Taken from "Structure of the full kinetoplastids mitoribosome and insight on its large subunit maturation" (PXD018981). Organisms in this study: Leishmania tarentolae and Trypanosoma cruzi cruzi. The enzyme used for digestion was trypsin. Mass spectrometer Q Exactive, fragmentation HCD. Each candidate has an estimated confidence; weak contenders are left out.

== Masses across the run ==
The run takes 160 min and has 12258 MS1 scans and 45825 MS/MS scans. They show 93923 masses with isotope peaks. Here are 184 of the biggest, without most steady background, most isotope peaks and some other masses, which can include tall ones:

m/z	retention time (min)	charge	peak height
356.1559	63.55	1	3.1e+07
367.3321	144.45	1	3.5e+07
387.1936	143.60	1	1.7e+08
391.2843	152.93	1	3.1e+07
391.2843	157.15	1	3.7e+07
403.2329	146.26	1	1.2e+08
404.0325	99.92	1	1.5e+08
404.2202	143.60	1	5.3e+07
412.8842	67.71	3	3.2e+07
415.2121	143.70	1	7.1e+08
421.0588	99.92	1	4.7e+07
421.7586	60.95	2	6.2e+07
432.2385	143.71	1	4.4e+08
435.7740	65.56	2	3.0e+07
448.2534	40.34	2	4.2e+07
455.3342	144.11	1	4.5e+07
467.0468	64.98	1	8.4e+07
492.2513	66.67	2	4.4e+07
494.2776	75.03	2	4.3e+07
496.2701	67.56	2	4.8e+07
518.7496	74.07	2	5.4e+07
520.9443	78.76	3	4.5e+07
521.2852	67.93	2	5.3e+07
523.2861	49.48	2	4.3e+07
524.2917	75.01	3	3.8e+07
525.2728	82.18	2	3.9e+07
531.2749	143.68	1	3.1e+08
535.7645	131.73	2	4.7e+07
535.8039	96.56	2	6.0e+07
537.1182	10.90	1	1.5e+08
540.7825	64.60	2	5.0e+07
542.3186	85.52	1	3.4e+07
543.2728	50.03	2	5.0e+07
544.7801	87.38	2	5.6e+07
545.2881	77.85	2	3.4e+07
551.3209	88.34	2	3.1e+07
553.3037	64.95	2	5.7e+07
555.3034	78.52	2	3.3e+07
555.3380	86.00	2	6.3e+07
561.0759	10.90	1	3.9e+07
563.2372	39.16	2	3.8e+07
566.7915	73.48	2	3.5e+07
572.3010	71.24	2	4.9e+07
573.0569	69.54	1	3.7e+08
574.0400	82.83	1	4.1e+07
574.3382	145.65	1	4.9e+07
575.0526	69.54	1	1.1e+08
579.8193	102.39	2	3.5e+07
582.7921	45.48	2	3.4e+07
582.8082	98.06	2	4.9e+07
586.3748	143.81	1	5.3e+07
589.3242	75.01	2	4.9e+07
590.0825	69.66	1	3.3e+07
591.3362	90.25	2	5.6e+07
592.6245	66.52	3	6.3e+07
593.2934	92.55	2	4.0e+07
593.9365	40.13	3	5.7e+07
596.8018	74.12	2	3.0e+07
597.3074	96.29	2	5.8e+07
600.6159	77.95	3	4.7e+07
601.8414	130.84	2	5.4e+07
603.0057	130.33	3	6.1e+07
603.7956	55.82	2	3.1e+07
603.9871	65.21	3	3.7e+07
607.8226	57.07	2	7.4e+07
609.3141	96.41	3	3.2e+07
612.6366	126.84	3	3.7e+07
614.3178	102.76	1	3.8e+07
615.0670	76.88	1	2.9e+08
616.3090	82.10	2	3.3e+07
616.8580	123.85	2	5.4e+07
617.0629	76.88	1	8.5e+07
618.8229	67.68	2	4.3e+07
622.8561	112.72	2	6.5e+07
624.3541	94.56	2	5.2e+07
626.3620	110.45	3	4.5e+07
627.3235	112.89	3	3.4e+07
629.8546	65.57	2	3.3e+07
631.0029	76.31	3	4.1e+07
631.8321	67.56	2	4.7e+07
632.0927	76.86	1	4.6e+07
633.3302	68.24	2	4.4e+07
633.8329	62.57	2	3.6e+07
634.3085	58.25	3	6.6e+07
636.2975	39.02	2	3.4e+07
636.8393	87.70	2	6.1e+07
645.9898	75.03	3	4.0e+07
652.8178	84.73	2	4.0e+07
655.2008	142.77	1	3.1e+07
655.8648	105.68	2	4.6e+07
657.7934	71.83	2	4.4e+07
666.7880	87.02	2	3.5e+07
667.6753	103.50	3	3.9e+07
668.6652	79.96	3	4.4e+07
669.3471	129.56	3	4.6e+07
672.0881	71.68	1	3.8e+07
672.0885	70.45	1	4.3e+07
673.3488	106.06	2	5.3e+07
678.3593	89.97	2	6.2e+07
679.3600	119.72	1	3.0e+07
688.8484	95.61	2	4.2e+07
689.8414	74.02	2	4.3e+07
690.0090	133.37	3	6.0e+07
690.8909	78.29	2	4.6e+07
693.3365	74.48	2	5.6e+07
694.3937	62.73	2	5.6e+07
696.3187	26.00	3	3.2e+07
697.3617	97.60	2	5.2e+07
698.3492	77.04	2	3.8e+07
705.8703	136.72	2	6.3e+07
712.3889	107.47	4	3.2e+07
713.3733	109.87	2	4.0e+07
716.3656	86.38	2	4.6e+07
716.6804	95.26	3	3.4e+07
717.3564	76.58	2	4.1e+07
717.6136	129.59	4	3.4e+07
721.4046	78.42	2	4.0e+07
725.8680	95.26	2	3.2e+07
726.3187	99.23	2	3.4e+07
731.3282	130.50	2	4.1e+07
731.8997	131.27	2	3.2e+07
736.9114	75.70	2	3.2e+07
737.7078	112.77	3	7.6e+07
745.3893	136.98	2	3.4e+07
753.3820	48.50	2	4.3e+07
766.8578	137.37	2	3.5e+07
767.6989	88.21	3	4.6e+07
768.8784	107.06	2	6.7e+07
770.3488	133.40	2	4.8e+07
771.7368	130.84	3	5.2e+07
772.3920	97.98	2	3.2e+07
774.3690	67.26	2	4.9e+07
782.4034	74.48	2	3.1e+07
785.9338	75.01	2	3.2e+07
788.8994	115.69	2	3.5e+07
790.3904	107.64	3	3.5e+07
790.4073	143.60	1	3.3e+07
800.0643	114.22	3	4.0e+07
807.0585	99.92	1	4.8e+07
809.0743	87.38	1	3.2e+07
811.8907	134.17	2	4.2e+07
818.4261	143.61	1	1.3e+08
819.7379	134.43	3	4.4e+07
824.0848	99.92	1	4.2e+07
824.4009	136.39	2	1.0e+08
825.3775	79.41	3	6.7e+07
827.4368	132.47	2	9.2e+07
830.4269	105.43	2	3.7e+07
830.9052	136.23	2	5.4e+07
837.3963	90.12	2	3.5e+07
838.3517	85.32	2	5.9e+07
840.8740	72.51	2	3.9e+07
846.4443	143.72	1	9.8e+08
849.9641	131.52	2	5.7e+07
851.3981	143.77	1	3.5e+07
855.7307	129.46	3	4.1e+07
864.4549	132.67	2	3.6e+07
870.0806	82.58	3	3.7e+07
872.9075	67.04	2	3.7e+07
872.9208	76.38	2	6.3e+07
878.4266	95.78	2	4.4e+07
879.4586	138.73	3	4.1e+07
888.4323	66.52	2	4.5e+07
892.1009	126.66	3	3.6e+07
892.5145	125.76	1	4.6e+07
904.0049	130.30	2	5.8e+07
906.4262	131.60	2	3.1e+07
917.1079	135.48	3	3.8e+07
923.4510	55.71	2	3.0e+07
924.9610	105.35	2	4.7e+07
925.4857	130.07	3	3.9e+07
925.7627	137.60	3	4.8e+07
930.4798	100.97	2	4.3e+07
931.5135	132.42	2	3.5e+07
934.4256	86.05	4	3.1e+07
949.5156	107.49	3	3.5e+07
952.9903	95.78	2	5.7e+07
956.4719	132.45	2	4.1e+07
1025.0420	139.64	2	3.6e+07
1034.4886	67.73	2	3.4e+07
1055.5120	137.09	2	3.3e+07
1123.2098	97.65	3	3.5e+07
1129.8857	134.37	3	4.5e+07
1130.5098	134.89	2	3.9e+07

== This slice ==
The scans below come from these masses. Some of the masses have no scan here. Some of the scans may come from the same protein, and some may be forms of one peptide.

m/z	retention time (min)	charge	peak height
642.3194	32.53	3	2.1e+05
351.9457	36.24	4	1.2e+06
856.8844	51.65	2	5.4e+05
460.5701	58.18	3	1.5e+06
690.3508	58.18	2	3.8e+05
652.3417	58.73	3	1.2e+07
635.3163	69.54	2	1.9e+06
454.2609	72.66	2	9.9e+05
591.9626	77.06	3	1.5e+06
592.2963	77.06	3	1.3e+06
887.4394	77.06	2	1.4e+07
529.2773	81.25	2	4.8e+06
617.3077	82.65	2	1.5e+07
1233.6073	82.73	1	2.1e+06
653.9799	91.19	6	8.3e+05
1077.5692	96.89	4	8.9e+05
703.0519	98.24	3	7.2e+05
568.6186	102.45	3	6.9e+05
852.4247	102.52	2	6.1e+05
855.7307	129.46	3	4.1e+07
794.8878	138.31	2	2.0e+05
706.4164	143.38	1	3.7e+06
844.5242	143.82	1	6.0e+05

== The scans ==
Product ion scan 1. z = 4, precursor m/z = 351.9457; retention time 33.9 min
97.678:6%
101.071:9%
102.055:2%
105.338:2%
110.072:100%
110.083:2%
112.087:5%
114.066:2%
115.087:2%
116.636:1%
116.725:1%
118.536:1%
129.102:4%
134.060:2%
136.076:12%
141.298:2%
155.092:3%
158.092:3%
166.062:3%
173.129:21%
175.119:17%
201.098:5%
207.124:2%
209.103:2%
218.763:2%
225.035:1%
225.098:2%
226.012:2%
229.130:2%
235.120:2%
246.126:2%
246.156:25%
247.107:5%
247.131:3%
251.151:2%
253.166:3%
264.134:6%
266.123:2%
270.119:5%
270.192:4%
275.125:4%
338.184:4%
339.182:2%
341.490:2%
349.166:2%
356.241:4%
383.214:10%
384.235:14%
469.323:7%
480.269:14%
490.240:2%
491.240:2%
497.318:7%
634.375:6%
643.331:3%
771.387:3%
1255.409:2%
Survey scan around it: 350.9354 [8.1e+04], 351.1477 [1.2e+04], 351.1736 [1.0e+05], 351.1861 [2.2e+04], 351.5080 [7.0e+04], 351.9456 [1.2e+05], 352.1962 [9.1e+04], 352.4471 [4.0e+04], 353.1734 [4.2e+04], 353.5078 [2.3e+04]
Assigned peaks: none
Candidates, best first: no reliable match

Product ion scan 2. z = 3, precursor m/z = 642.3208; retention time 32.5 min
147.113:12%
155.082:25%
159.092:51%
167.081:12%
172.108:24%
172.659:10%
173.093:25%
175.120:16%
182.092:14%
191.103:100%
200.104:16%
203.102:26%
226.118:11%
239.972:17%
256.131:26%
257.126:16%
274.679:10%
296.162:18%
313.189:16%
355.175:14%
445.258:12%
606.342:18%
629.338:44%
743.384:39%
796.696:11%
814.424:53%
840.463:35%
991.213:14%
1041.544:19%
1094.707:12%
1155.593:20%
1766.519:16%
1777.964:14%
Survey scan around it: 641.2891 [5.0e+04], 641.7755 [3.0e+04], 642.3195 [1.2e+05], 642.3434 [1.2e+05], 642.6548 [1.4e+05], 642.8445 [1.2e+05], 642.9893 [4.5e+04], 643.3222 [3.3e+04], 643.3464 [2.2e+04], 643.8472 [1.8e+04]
Assigned peaks: none
Candidates, best first: no reliable match

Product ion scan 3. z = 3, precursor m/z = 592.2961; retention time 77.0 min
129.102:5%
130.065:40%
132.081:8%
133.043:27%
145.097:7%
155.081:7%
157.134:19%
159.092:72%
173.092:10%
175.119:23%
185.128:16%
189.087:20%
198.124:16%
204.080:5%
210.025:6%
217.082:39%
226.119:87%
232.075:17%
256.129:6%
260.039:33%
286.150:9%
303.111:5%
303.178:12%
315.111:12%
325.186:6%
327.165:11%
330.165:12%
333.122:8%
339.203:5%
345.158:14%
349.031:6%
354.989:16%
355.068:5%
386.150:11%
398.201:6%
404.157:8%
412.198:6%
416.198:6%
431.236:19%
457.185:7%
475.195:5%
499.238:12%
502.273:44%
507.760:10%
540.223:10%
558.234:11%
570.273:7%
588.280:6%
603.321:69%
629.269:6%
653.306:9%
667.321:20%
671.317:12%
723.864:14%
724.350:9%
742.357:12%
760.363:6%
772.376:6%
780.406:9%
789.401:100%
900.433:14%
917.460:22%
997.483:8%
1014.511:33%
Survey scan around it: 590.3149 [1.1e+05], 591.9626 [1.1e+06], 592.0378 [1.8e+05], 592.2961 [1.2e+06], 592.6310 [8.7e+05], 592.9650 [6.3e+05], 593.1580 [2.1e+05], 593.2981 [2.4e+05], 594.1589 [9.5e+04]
Assigned peaks:
ion	m/z
y1 +R	175.12
y2 +Q	303.18
y3 +Q	431.24
y4 +A	502.27
y5 +T	603.32
y6 +W	789.40
y7 +Q	917.46
y8 +P	1014.51
y8++	507.76
b2 +IA	185.13
b3 +C(cam)	345.16
b4 +A	416.20
b6 +TA	588.28
b8 +TA	760.36
y2-NH3	286.15
y6-NH3	772.38
y7-NH3	900.43
y8-NH3	997.48
b5-H2O	499.24
b6-H2O	570.27
b7-H2O	671.32
b8-H2O	742.36
a2	157.13
int AT-CO	145.10
int AT-H2O	155.08
int AT	173.09
int PQ-CO	198.12
int AC(cam)-CO	204.08
int PQ	226.12
int AC(cam)	232.08
int AC(cam)A	303.11
int C(cam)AT-H2O	315.11
int C(cam)AT	333.12
int TAPQ	398.20
int AC(cam)AT	404.16
int PQW	412.20
immonium C(cam)	133.04
immonium W	159.09
Candidates, best first:
1. IAC(cam)ATATAPQWTAQQR via the M+1 peak (0.99)
From: Uncharacterized protein (LtaPh_3432800, A0A640KTP6)

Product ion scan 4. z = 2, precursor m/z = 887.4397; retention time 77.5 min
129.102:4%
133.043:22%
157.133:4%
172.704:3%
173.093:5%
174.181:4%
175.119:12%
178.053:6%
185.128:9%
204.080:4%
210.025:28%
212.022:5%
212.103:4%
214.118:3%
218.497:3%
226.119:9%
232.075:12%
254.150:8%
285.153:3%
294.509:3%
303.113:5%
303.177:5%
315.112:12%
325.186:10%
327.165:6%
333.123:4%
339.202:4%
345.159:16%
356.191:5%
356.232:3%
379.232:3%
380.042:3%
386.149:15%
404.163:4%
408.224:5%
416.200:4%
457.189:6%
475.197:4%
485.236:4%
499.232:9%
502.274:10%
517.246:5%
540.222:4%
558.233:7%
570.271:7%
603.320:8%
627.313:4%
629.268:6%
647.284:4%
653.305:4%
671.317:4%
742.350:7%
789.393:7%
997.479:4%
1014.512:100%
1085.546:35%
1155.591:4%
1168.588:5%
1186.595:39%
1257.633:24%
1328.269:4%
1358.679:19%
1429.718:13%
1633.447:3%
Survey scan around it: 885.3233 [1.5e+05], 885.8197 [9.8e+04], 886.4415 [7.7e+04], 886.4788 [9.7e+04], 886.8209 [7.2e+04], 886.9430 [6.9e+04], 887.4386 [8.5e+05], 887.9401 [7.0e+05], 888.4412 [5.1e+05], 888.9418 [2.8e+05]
Assigned peaks:
ion	m/z
y1 +R	175.12
y2 +Q	303.18
y4 +AQ	502.27
y5 +T	603.32
y6 +W	789.39
y8 +PQ	1014.51
y9 +A	1085.55
y10 +T	1186.60
y11 +A	1257.63
y12 +T	1358.68
y13 +A	1429.72
b2 +IA	185.13
b3 +C(cam)	345.16
b4 +A	416.20
b5 +T	517.25
y8-NH3	997.48
y10-H2O	1168.59
b5-H2O	499.23
b6-H2O	570.27
b7-H2O	671.32
b8-H2O	742.35
a2	157.13
int AT	173.09
int AC(cam)-CO	204.08
int PQ	226.12
int AC(cam)	232.08
int AC(cam)A	303.11
int C(cam)AT-H2O	315.11
int C(cam)AT	333.12
int AC(cam)AT	404.16
immonium C(cam)	133.04
Candidates, best first:
1. IAC(cam)ATATAPQWTAQQR (0.99)
From: Uncharacterized protein (LtaPh_3432800, A0A640KTP6)

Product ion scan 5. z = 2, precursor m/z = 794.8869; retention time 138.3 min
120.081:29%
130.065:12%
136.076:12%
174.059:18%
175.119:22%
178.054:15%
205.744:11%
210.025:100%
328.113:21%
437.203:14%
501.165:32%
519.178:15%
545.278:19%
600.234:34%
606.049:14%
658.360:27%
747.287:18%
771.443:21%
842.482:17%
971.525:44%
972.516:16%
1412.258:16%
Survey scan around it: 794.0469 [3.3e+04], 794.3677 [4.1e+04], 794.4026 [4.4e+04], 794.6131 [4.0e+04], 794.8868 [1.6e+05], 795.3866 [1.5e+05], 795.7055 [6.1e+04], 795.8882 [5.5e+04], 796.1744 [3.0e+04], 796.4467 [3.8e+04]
Assigned peaks:
ion	m/z
y1 +R	175.12
y4 +NQQ	545.28
y5 +I	658.36
y6 +I	771.44
y7 +A	842.48
y8 +E	971.53
b1 +(ac)-M	174.06
b4 +EDT	519.18
b6 +VE	747.29
b4-H2O	501.17
b5-H2O	600.23
Candidates, best first:
1. (ac)-MEDTVEAIINQQR (0.99)
From: Translation factor SUI1, putative (LtaPh_2413261, A0A640KIC9)

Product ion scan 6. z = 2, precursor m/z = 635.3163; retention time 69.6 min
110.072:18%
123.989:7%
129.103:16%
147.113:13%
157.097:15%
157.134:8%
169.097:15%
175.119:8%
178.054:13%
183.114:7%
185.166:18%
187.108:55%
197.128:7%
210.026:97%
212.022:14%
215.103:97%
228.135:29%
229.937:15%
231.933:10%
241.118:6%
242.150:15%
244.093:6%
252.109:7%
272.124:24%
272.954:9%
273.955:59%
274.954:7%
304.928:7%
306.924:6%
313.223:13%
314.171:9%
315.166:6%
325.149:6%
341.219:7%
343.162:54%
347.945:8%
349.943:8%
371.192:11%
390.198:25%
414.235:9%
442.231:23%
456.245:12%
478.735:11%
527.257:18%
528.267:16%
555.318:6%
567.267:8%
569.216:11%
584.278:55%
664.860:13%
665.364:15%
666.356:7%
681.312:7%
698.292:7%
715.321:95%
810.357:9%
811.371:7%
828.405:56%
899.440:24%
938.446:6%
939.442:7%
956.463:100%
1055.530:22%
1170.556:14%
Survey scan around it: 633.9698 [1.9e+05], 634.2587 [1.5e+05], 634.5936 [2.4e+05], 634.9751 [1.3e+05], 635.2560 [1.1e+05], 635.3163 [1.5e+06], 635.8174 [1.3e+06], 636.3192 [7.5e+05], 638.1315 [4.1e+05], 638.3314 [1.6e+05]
Assigned peaks:
ion	m/z
y1 +K	147.11
y3 +NE	390.20
y4 +H	527.26
y5 +G	584.28
y6 +M	715.32
y7 +I	828.41
y8 +A	899.44
y9 +G	956.46
y9++	478.74
y10 +V	1055.53
y10++	528.27
y11 +D	1170.56
b2 +VD	215.10
b3 +V	314.17
b4 +G	371.19
b5 +A	442.23
b6 +I	555.32
y1-H2O	129.10
y6-NH3	698.29
y7-NH3	811.37
y9-H2O	938.45
y9-NH3	939.44
a2	187.11
a5	414.24
int VG	157.10
int VGA	228.14
int GAI	242.15
int NE	244.09
int HN	252.11
int DVG	272.12
int VGAI	341.22
int DVGA	343.16
immonium H	110.07
Candidates, best first:
1. VDVGAIMGHNEK (0.99)
From: Uncharacterized protein (LtaPh_3432800, A0A640KTP6)

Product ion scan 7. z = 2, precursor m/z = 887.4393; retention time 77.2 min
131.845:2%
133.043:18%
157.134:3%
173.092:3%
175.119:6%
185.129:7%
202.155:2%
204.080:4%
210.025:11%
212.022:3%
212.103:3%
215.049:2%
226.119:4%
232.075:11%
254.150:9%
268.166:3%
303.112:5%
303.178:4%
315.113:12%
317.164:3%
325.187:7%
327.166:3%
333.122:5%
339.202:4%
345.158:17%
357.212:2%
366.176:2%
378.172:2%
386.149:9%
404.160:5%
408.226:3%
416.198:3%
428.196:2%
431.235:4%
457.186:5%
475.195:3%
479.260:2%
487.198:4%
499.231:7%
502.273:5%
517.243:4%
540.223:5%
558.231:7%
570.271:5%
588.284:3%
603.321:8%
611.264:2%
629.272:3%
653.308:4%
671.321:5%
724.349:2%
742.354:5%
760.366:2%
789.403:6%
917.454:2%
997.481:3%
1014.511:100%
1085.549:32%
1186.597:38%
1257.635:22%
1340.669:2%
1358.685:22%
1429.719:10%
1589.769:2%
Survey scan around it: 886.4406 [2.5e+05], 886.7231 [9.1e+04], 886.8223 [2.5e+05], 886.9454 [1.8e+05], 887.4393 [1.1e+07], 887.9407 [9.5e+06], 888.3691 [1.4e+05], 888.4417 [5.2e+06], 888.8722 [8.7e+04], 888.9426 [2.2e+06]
Same precursor as scan 4 and at about the same time. The peaks in common include scan 4's y5, y6, y8, y9, y10, y11, y12 and y13.
Assigned peaks:
ion	m/z
y1 +R	175.12
y2 +Q	303.18
y3 +Q	431.24
y4 +A	502.27
y5 +T	603.32
y6 +W	789.40
y7 +Q	917.45
y8 +P	1014.51
y9 +A	1085.55
y10 +T	1186.60
y11 +A	1257.64
y12 +T	1358.69
y13 +A	1429.72
b2 +IA	185.13
b3 +C(cam)	345.16
b4 +A	416.20
b5 +T	517.24
b6 +A	588.28
b8 +TA	760.37
y8-NH3	997.48
y12-H2O	1340.67
b5-H2O	499.23
b6-H2O	570.27
b7-H2O	671.32
b8-H2O	742.35
a2	157.13
a3	317.16
int AT	173.09
int AC(cam)-CO	204.08
int PQ	226.12
int AC(cam)	232.08
int AC(cam)A	303.11
int C(cam)AT-H2O	315.11
int C(cam)AT	333.12
int AC(cam)AT	404.16
immonium C(cam)	133.04
Candidates, best first:
1. IAC(cam)ATATAPQWTAQQR (0.99)
From: Uncharacterized protein (LtaPh_3432800, A0A640KTP6)

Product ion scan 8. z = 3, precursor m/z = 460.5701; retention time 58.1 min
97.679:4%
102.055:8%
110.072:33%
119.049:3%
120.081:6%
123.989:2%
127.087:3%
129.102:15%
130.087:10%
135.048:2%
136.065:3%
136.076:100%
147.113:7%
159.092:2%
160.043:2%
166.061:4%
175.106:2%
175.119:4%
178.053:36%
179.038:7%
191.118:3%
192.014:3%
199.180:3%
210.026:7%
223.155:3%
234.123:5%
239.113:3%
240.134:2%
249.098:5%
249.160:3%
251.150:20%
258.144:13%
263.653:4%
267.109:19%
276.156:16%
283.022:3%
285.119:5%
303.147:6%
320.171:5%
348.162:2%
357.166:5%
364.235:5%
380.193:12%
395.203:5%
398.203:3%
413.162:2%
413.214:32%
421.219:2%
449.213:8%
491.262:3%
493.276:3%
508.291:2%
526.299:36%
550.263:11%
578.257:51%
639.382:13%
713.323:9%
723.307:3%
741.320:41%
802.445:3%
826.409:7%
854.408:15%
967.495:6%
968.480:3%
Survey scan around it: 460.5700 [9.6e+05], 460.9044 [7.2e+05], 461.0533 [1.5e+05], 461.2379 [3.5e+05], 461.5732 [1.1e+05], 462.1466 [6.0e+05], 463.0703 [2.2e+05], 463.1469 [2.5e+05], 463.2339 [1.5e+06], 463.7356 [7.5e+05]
Assigned peaks:
ion	m/z
y1 +K	147.11
y2 +E	276.16
y3 +H	413.21
y4 +L	526.30
y4++	263.65
y5 +L	639.38
y6 +Y	802.45
b2 +YR	320.17
b3 +E	449.21
b4 +E	578.26
b5 +Y	741.32
b6 +L	854.41
b7 +L	967.50
y1-H2O	129.10
y1-NH3	130.09
y2-H2O	258.14
y3-H2O	395.20
y4-H2O	508.29
b2-NH3	303.15
b5-H2O	723.31
a3	421.22
a4	550.26
a5	713.32
a6	826.41
int LH-CO	223.16
int HE-CO	239.11
int HE-H2O	249.10
int LH	251.15
int HE	267.11
int LLH	364.24
int LHE	380.19
int LLHE	493.28
immonium E	102.06
immonium H	110.07
immonium Y	136.08
Candidates, best first:
1. YREEYLLHEK (0.99)
From: Uncharacterized protein (LtaPh_3432800, A0A640KTP6)

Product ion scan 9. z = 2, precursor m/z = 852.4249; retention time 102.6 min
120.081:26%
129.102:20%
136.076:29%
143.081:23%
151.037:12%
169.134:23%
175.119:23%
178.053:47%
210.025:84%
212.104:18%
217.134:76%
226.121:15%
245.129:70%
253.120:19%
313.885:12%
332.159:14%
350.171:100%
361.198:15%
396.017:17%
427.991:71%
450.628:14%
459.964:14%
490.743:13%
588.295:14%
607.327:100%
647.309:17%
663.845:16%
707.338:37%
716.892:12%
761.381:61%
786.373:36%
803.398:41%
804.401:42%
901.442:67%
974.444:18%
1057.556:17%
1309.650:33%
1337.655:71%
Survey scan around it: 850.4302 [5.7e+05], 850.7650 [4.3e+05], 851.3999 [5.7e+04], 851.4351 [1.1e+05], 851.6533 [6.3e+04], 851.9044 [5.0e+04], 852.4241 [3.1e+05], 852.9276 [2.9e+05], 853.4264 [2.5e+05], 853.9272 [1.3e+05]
Assigned peaks:
ion	m/z
y2 +FS	253.12
y3 +P	350.17
y6 +PPY	707.34
y7 +P	804.40
y8 +P	901.44
y9 +R	1057.56
y10++ +R	607.33
b2 +LM	245.13
b5 +MDR	647.31
b6 +R	803.40
y3-H2O	332.16
b6-NH3	786.37
b8-NH3++	490.74
b11-NH3	1337.66
a2	217.13
immonium F	120.08
immonium Y	136.08
Candidates, best first:
1. LMMDRRPPPPYPFS (0.99)
From: Uncharacterized protein (LtaPh_3432800, A0A640KTP6)

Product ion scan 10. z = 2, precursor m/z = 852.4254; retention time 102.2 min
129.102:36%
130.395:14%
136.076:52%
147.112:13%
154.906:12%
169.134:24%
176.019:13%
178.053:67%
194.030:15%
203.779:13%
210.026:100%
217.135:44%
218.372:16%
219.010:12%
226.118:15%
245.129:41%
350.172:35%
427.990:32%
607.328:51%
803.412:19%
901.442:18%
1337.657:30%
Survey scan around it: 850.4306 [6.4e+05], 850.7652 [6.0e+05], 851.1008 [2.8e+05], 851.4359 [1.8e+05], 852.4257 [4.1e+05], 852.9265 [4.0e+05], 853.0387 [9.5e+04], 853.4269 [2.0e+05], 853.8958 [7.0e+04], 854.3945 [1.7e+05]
The same precursor as scan 9 and at about the same time. The peaks in common include that scan's b2, b6, y3, y8 and y10++.
Assigned peaks:
ion	m/z
y3 +PFS	350.17
y8	901.44
y10++ +RR	607.33
b2 +LM	245.13
b6	803.41
b11-NH3	1337.66
a2	217.14
immonium Y	136.08
Candidates, best first:
1. LMMDRRPPPPYPFS (0.90)
From: Uncharacterized protein (LtaPh_3432800, A0A640KTP6)

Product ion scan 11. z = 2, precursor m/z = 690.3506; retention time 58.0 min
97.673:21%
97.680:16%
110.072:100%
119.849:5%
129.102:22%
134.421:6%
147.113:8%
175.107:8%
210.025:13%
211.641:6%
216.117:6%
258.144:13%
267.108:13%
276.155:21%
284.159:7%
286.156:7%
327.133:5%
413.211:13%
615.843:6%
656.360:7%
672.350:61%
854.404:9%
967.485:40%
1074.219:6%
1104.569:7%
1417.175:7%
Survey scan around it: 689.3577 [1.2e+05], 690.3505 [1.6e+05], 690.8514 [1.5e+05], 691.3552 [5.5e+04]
The same neutral mass as scan 8, at another charge and at about the same time. The peaks in common include scan 8's b6, b7, y1, y2 and y3.
Assigned peaks:
ion	m/z
y1 +K	147.11
y2 +E	276.16
y3 +H	413.21
b6	854.40
b7 +L	967.49
y1-H2O	129.10
y2-H2O	258.14
int HE	267.11
immonium H	110.07
Candidates, best first:
1. YREEYLLHEK (0.90)
From: Uncharacterized protein (LtaPh_3432800, A0A640KTP6)

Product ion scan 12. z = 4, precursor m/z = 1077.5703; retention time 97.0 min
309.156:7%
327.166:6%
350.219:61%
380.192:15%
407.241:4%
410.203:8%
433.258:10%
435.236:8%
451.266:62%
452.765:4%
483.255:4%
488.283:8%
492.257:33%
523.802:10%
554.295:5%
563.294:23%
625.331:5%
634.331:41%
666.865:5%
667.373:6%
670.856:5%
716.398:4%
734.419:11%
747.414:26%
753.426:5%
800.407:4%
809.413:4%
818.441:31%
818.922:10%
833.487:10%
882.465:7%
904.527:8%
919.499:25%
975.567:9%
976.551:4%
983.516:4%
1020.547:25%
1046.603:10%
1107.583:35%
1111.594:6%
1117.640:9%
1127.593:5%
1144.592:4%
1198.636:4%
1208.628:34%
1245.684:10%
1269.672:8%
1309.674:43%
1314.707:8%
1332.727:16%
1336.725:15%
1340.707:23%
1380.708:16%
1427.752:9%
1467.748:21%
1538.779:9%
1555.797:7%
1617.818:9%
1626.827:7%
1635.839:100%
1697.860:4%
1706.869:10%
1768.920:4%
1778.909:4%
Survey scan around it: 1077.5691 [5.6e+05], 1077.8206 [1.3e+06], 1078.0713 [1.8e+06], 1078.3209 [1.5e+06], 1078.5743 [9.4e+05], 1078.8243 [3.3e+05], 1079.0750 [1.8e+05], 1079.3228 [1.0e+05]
Assigned peaks: none
Candidates, best first: no peptide assigned

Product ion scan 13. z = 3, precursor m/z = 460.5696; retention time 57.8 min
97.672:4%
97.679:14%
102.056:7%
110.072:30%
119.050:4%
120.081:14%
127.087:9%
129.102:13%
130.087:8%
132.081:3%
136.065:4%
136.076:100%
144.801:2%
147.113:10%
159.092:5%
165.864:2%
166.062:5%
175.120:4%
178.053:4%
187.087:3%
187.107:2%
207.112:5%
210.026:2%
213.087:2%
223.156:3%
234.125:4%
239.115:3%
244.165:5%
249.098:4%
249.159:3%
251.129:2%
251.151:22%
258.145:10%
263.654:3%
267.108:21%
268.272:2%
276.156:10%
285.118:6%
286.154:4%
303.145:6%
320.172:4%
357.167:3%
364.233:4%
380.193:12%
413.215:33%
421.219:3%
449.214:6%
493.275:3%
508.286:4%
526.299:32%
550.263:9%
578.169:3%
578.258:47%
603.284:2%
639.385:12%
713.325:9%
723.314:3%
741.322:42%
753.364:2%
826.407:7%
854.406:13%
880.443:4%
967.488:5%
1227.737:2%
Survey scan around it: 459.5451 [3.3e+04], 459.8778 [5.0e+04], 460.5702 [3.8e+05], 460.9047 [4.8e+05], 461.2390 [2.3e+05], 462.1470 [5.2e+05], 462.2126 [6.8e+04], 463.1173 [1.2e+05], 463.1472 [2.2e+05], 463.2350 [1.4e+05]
The same neutral mass as scan 11, at another charge and at about the same time. Recurring here: that scan's b6, b7, y1, y2 and y3.
Assigned peaks:
ion	m/z
y1 +K	147.11
y2 +E	276.16
y3 +H	413.22
y3++	207.11
y4 +L	526.30
y4++	263.65
y5 +L	639.39
b2 +YR	320.17
b3 +E	449.21
b4 +E	578.26
b5 +Y	741.32
b6 +L	854.41
b7 +L	967.49
y1-H2O	129.10
y1-NH3	130.09
y2-H2O	258.15
y4-H2O	508.29
b2-NH3	303.15
b5-H2O	723.31
a3	421.22
a4	550.26
a5	713.33
a6	826.41
int LH-CO	223.16
int HE-CO	239.12
int HE-H2O	249.10
int LH	251.15
int HE	267.11
int LLH	364.23
int LHE	380.19
int LLHE	493.28
immonium E	102.06
immonium H	110.07
immonium Y	136.08
Candidates, best first:
1. YREEYLLHEK (0.99)
From: Uncharacterized protein (LtaPh_3432800, A0A640KTP6)

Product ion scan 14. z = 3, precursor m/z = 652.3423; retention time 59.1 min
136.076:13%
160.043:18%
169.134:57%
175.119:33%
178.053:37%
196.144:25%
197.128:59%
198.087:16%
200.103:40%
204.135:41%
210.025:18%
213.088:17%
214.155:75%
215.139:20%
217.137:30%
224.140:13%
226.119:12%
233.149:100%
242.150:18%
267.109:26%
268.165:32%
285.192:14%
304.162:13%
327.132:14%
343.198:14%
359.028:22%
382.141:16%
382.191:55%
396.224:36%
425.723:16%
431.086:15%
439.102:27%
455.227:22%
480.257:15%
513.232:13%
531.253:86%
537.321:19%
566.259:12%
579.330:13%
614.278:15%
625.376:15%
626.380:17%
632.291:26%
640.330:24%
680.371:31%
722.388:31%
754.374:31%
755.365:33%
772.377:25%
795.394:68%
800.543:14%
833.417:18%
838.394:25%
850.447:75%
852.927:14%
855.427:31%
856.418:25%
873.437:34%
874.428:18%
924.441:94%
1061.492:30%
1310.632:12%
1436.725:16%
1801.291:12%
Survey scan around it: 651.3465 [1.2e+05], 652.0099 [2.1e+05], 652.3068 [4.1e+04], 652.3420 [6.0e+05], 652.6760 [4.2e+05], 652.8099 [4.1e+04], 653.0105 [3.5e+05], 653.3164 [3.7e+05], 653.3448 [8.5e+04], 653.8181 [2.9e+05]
Assigned peaks: none
Candidates, best first: no confident match

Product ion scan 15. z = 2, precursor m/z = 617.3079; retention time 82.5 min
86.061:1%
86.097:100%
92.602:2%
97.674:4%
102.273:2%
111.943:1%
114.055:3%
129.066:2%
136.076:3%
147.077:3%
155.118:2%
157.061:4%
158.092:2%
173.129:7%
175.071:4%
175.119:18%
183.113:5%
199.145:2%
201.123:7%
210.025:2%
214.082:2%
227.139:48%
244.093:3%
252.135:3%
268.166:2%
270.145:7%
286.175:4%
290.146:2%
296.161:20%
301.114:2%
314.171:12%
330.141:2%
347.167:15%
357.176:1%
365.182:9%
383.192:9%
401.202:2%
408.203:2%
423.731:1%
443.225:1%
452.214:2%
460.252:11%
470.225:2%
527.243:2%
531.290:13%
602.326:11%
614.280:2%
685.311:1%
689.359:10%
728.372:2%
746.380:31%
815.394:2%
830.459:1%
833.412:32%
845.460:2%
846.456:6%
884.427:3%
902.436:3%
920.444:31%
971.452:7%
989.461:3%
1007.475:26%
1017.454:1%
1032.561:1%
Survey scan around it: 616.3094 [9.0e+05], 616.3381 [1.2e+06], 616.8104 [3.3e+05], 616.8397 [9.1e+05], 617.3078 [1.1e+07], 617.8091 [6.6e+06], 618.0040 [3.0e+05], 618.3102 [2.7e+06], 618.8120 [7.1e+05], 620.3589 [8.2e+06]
Assigned peaks:
ion	m/z
y1 +R	175.12
y2 +D	290.15
y3 +G	347.17
y4 +L	460.25
y5 +A	531.29
y6 +A	602.33
y7 +S	689.36
y8 +G	746.38
y9 +S	833.41
y10 +S	920.44
y11 +S	1007.48
b1 +(ac)-A	114.06
b2 +L	227.14
b3 +S	314.17
b4 +S	401.20
y1-NH3	158.09
y3-NH3	330.14
y4-NH3	443.23
y8-H2O	728.37
y8-NH3++	365.18
y9-H2O	815.39
y9-H2O++	408.20
y10-H2O	902.44
y10-NH3++	452.21
y11-H2O	989.46
b3-H2O	296.16
b4-H2O	383.19
b5-H2O	470.23
b6-H2O	527.24
b7-H2O	614.28
b8-H2O	685.31
a1	86.06
a2	199.15
a3	286.18
int SS-CO	147.08
int SS-H2O	157.06
int LS-CO	173.13
int SS	175.07
int LS-H2O	183.11
int LS	201.12
int ALGD	357.18
immonium L/I	86.10
Candidates, best first:
1. (ac)-ALSSSGSAALGDR (0.99)
From: Uncharacterized protein (LtaPh_3432800, A0A640KTP6)

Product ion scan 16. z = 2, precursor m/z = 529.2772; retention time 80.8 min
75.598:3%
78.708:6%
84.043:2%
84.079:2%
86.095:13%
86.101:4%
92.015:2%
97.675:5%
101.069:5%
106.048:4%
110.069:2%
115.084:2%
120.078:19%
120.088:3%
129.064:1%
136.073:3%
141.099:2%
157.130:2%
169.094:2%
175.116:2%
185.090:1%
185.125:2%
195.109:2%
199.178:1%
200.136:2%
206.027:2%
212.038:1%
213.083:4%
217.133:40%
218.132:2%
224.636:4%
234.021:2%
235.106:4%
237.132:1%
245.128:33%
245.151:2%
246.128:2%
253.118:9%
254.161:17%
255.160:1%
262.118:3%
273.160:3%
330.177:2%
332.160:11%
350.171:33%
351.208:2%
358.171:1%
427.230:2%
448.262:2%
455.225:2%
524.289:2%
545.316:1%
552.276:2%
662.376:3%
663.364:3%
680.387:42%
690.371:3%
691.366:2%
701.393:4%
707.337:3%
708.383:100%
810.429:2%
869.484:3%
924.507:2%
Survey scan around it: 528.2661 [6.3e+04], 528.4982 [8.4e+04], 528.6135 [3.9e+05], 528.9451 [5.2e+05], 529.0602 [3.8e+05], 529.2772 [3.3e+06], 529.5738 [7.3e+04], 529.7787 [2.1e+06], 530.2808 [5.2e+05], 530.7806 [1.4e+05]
Relative to scan 9, the neutral mass is about 646.30 Da lighter. Recurring here: that scan's y2, y3 and y6.
Assigned peaks:
ion	m/z
y2 +FS	253.12
y3 +P	350.17
y6 +PPY	707.34
b2 +RP	254.16
b3 +P	351.21
b4 +P	448.26
b4++	224.64
b5 +P	545.32
b5++	273.16
b6 +Y	708.38
y2-H2O	235.11
y3-H2O	332.16
b2-NH3	237.13
b6-H2O	690.37
b6-NH3	691.37
a6	680.39
int PF-CO	217.13
int PF	245.13
int PPPY	455.23
int PPPPY	552.28
immonium F	120.08
immonium Y	136.07
Candidates, best first:
1. RPPPPYPFS (0.99)
From: Uncharacterized protein (LtaPh_3432800, A0A640KTP6)

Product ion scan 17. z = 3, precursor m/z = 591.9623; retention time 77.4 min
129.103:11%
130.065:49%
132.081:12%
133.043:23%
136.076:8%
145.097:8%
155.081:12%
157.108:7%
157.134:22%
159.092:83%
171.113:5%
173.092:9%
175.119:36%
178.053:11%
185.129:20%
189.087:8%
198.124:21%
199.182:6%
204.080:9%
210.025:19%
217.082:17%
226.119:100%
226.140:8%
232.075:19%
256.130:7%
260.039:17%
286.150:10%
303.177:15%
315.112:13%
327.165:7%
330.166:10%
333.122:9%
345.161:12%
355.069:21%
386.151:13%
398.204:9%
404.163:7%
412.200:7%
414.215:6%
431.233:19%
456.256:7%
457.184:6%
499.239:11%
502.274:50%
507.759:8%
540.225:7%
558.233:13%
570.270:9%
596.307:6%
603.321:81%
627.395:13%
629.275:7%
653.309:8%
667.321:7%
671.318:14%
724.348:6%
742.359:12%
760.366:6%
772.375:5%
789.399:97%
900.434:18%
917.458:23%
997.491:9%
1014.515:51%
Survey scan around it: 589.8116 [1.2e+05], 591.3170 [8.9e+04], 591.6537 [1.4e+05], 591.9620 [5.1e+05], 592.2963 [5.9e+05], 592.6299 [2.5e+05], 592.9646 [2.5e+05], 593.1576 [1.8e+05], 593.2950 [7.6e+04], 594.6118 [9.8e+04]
The same neutral mass as scan 4, in a different charge state and at about the same time. Recurring here: scan 4's b2, b3, y1, y2, y4, y5, y6 and y8.
Assigned peaks:
ion	m/z
y1 +R	175.12
y2 +Q	303.18
y3 +Q	431.23
y4 +A	502.27
y5 +T	603.32
y6 +W	789.40
y7 +Q	917.46
y8 +P	1014.52
y8++	507.76
b2 +IA	185.13
b3 +C(cam)	345.16
b8	760.37
y1-H2O	157.11
y2-NH3	286.15
y3-NH3	414.22
y6-NH3	772.38
y7-NH3	900.43
y8-NH3	997.49
b5-H2O	499.24
b6-H2O	570.27
b7-H2O	671.32
b8-H2O	742.36
a2	157.13
int AT-CO	145.10
int AT-H2O	155.08
int AT	173.09
int PQ-CO	198.12
int AC(cam)-CO	204.08
int PQ	226.12
int AC(cam)	232.08
int C(cam)AT-H2O	315.11
int C(cam)AT	333.12
int TAPQ	398.20
int AC(cam)AT	404.16
int PQW	412.20
immonium C(cam)	133.04
immonium W	159.09
Candidates, best first:
1. IAC(cam)ATATAPQWTAQQR (0.99)
From: Uncharacterized protein (LtaPh_3432800, A0A640KTP6)

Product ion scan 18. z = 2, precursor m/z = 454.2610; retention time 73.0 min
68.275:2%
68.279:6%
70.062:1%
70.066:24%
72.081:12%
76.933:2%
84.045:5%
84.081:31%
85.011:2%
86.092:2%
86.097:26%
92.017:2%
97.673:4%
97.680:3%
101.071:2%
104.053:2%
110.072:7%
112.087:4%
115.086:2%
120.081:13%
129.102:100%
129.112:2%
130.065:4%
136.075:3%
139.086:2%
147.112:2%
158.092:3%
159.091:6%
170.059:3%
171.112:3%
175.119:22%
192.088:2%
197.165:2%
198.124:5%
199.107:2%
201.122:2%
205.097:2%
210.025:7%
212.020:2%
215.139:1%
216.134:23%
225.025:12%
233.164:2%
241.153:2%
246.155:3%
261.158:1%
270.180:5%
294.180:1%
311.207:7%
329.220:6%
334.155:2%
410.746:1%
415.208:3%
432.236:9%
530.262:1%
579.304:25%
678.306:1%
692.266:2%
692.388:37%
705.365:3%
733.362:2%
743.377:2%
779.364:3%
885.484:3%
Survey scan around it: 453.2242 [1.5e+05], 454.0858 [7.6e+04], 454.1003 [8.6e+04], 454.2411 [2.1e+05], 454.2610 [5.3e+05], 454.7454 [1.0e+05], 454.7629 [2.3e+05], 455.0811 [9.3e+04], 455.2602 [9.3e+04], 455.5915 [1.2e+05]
Assigned peaks:
ion	m/z
y1 +R	175.12
y2 +A	246.16
y3 +W	432.24
y4 +F	579.30
y5 +L	692.39
y6++ +K	410.75
b2 +SK	216.13
b3 +L	329.22
y1-NH3	158.09
y3-NH3	415.21
b2-H2O	198.12
b2-NH3	199.11
b3-H2O	311.21
immonium K-NH3	84.08
immonium L/I	86.10
immonium R-NH3	112.09
immonium F	120.08
immonium W	159.09
Candidates, best first:
1. SKLFWAR (0.99)
From: Uncharacterized protein (LtaPh_3432800, A0A640KTP6)

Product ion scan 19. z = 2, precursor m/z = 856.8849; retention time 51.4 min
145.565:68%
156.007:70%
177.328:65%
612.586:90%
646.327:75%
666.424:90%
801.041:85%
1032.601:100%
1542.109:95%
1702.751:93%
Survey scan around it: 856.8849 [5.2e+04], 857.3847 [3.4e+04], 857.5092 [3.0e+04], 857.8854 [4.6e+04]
Assigned peaks:
ion	m/z
y5	646.33
Candidates, best first:
1. NHSGNGEAAGATWTDPK (0.25)
From: Uncharacterized protein (C4B63_43g194, A0A2V2V574, Trypanosoma cruzi), if the peptide is right

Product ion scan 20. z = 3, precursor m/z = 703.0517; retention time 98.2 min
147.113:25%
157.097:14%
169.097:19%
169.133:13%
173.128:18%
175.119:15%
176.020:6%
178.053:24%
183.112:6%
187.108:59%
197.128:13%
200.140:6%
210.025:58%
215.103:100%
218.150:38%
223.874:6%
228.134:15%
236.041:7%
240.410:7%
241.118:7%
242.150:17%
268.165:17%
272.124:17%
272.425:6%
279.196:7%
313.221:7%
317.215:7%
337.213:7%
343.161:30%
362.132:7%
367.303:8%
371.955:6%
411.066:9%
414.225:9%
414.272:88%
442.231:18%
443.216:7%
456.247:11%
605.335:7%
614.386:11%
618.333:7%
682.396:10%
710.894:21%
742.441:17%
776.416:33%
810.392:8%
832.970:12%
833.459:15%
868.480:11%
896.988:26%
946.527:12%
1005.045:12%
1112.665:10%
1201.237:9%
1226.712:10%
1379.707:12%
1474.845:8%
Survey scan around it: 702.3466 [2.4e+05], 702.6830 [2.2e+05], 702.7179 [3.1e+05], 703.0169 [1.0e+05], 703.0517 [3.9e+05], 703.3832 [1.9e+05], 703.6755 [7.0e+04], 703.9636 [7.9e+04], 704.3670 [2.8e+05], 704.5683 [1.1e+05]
Assigned peaks:
ion	m/z
y1 +K	147.11
y2 +A	218.15
y3 +V	317.22
y4 +P	414.27
y6 +SL	614.39
y7 +Q	742.44
y10 +EKI	1112.67
y11 +N	1226.71
y12++ +H	682.40
y13++ +G	710.89
y14++ +M	776.42
y15++ +I	832.97
y16++ +A	868.48
y17++ +G	896.99
y18++ +V	946.53
b2 +VD	215.10
b5 +VGA	442.23
y2-H2O	200.14
y11-NH3++	605.34
a2	187.11
int VG	157.10
int PV-CO	169.13
int PV	197.13
int VGA	228.13
int IQ	242.15
int PVA	268.17
int DVG	272.12
int DVGA	343.16
Candidates, best first:
1. VDVGAIMGHNEKIQSLPVAK via the M+1 peak (0.99)
From: Uncharacterized protein (LtaPh_3432800, A0A640KTP6)

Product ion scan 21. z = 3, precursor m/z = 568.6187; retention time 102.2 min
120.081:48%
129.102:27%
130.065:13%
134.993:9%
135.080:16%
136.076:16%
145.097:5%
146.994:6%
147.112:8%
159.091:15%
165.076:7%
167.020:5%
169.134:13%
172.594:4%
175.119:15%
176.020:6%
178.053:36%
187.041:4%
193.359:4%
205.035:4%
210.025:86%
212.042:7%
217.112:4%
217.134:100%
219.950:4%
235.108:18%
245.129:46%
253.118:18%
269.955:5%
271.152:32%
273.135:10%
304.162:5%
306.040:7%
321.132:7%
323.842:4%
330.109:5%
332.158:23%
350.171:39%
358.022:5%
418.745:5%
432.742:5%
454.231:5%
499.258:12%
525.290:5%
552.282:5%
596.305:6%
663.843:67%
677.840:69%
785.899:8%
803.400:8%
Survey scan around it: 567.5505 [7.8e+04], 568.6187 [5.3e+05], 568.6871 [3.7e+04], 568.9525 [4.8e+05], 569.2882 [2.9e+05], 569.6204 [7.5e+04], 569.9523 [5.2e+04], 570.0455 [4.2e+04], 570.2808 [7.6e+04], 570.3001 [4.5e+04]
The same neutral mass as scan 9, at another charge and at about the same time. Shared peaks include scan 9's b2, b6, y2 and y3.
Assigned peaks:
ion	m/z
y2 +FS	253.12
y3 +P	350.17
b2 +LM	245.13
b6	803.40
b8++ +PP	499.26
b10++ +PP	596.31
b11++ +Y	677.84
y2-H2O	235.11
y3-H2O	332.16
a2	217.13
int DRRP	525.29
int PPPPY	552.28
immonium F	120.08
immonium Y	136.08
Candidates, best first:
1. LMMDRRPPPPYPFS (0.90)
From: Uncharacterized protein (LtaPh_3432800, A0A640KTP6)

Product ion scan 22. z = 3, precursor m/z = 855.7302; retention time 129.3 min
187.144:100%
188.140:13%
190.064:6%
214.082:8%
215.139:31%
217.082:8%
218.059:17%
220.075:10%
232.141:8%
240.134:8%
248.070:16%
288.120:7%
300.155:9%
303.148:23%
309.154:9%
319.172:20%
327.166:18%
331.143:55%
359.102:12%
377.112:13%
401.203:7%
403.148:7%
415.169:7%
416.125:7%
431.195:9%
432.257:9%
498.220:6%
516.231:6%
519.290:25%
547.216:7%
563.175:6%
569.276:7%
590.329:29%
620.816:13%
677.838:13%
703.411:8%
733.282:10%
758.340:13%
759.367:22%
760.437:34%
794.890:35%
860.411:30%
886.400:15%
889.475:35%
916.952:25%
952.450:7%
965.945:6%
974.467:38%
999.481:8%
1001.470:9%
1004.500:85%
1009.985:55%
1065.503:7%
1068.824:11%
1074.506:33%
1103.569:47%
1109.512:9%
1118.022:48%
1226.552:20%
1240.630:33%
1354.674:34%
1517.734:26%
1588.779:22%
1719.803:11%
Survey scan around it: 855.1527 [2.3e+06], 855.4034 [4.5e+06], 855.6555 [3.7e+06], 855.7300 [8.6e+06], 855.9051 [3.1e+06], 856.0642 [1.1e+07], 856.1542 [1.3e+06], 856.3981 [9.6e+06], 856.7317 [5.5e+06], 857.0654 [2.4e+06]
Assigned peaks: none
Candidates, best first: unassigned

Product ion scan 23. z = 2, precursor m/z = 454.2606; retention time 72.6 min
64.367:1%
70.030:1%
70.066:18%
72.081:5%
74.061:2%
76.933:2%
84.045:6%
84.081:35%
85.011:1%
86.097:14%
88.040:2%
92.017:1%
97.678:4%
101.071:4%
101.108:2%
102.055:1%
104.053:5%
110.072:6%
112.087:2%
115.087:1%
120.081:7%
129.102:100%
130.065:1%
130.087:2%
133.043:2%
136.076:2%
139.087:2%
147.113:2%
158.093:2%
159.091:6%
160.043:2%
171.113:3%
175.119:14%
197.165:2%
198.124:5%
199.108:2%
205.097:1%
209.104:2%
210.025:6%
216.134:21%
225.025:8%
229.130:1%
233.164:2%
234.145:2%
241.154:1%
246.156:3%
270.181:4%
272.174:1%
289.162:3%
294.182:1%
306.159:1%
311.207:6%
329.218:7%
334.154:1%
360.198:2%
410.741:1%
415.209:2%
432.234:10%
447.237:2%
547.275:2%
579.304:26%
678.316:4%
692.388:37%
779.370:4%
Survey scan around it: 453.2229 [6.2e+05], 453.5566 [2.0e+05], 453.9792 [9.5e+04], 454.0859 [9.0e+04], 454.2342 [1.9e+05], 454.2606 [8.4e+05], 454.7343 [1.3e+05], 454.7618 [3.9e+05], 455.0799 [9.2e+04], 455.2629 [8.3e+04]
The same precursor as scan 18 and at about the same time. Shared peaks include that scan's b2, b3, y1, y2, y3, y4, y5 and y6++.
Assigned peaks:
ion	m/z
y1 +R	175.12
y2 +A	246.16
y3 +W	432.23
y4 +F	579.30
y5 +L	692.39
y6++ +K	410.74
b2 +SK	216.13
b3 +L	329.22
y1-NH3	158.09
y2-NH3	229.13
y3-NH3	415.21
b2-H2O	198.12
b2-NH3	199.11
b3-H2O	311.21
int LFW	447.24
immonium K-NH3	84.08
immonium L/I	86.10
immonium K	101.11
immonium R-NH3	112.09
immonium F	120.08
immonium W	159.09
Candidates, best first:
1. SKLFWAR (0.99)
From: Uncharacterized protein (LtaPh_3432800, A0A640KTP6)

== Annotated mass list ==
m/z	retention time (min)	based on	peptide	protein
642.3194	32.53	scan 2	not assigned	-
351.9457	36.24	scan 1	not assigned	-
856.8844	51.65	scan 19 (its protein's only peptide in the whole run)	NHSGNGEAAGATWTDPK (only a guess)	Uncharacterized protein (A0A2V2V574), if the peptide is right (rests on one peptide)
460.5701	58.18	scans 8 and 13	YREEYLLHEK	Uncharacterized protein (A0A640KTP6)
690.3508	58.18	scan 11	YREEYLLHEK	Uncharacterized protein (A0A640KTP6)
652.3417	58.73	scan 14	not assigned	-
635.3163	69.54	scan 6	VDVGAIMGHNEK	Uncharacterized protein (A0A640KTP6)
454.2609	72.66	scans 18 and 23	SKLFWAR	Uncharacterized protein (A0A640KTP6)
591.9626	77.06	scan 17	IAC(cam)ATATAPQWTAQQR	Uncharacterized protein (A0A640KTP6)
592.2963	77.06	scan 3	IAC(cam)ATATAPQWTAQQR via the M+1 peak	Uncharacterized protein (A0A640KTP6)
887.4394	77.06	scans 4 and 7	IAC(cam)ATATAPQWTAQQR	Uncharacterized protein (A0A640KTP6)
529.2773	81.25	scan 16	RPPPPYPFS	Uncharacterized protein (A0A640KTP6)
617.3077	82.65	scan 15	(ac)-ALSSSGSAALGDR	Uncharacterized protein (A0A640KTP6)
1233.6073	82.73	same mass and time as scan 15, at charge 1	(ac)-ALSSSGSAALGDR	Uncharacterized protein (A0A640KTP6)
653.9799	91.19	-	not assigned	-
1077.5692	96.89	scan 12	not assigned	-
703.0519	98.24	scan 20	VDVGAIMGHNEKIQSLPVAK via the M+1 peak	Uncharacterized protein (A0A640KTP6)
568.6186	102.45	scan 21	LMMDRRPPPPYPFS	Uncharacterized protein (A0A640KTP6)
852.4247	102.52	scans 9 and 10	LMMDRRPPPPYPFS	Uncharacterized protein (A0A640KTP6)
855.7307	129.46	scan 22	not assigned	-
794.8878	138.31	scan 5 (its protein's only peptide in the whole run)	(ac)-MEDTVEAIINQQR	Translation factor SUI1, putative (A0A640KIC9) (rests on one peptide)
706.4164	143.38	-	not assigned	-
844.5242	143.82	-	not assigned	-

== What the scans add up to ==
- Scans 3, 4, 6, 7, 8, 9, 10, 11, 13, 15, 16, 17, 18, 20, 21 and 23: 8 peptides of Uncharacterized protein (LtaPh_3432800, A0A640KTP6). These scans cover residues 2-30, 48-54, 93-112, 116-125 and 137-150 of its 150 residues.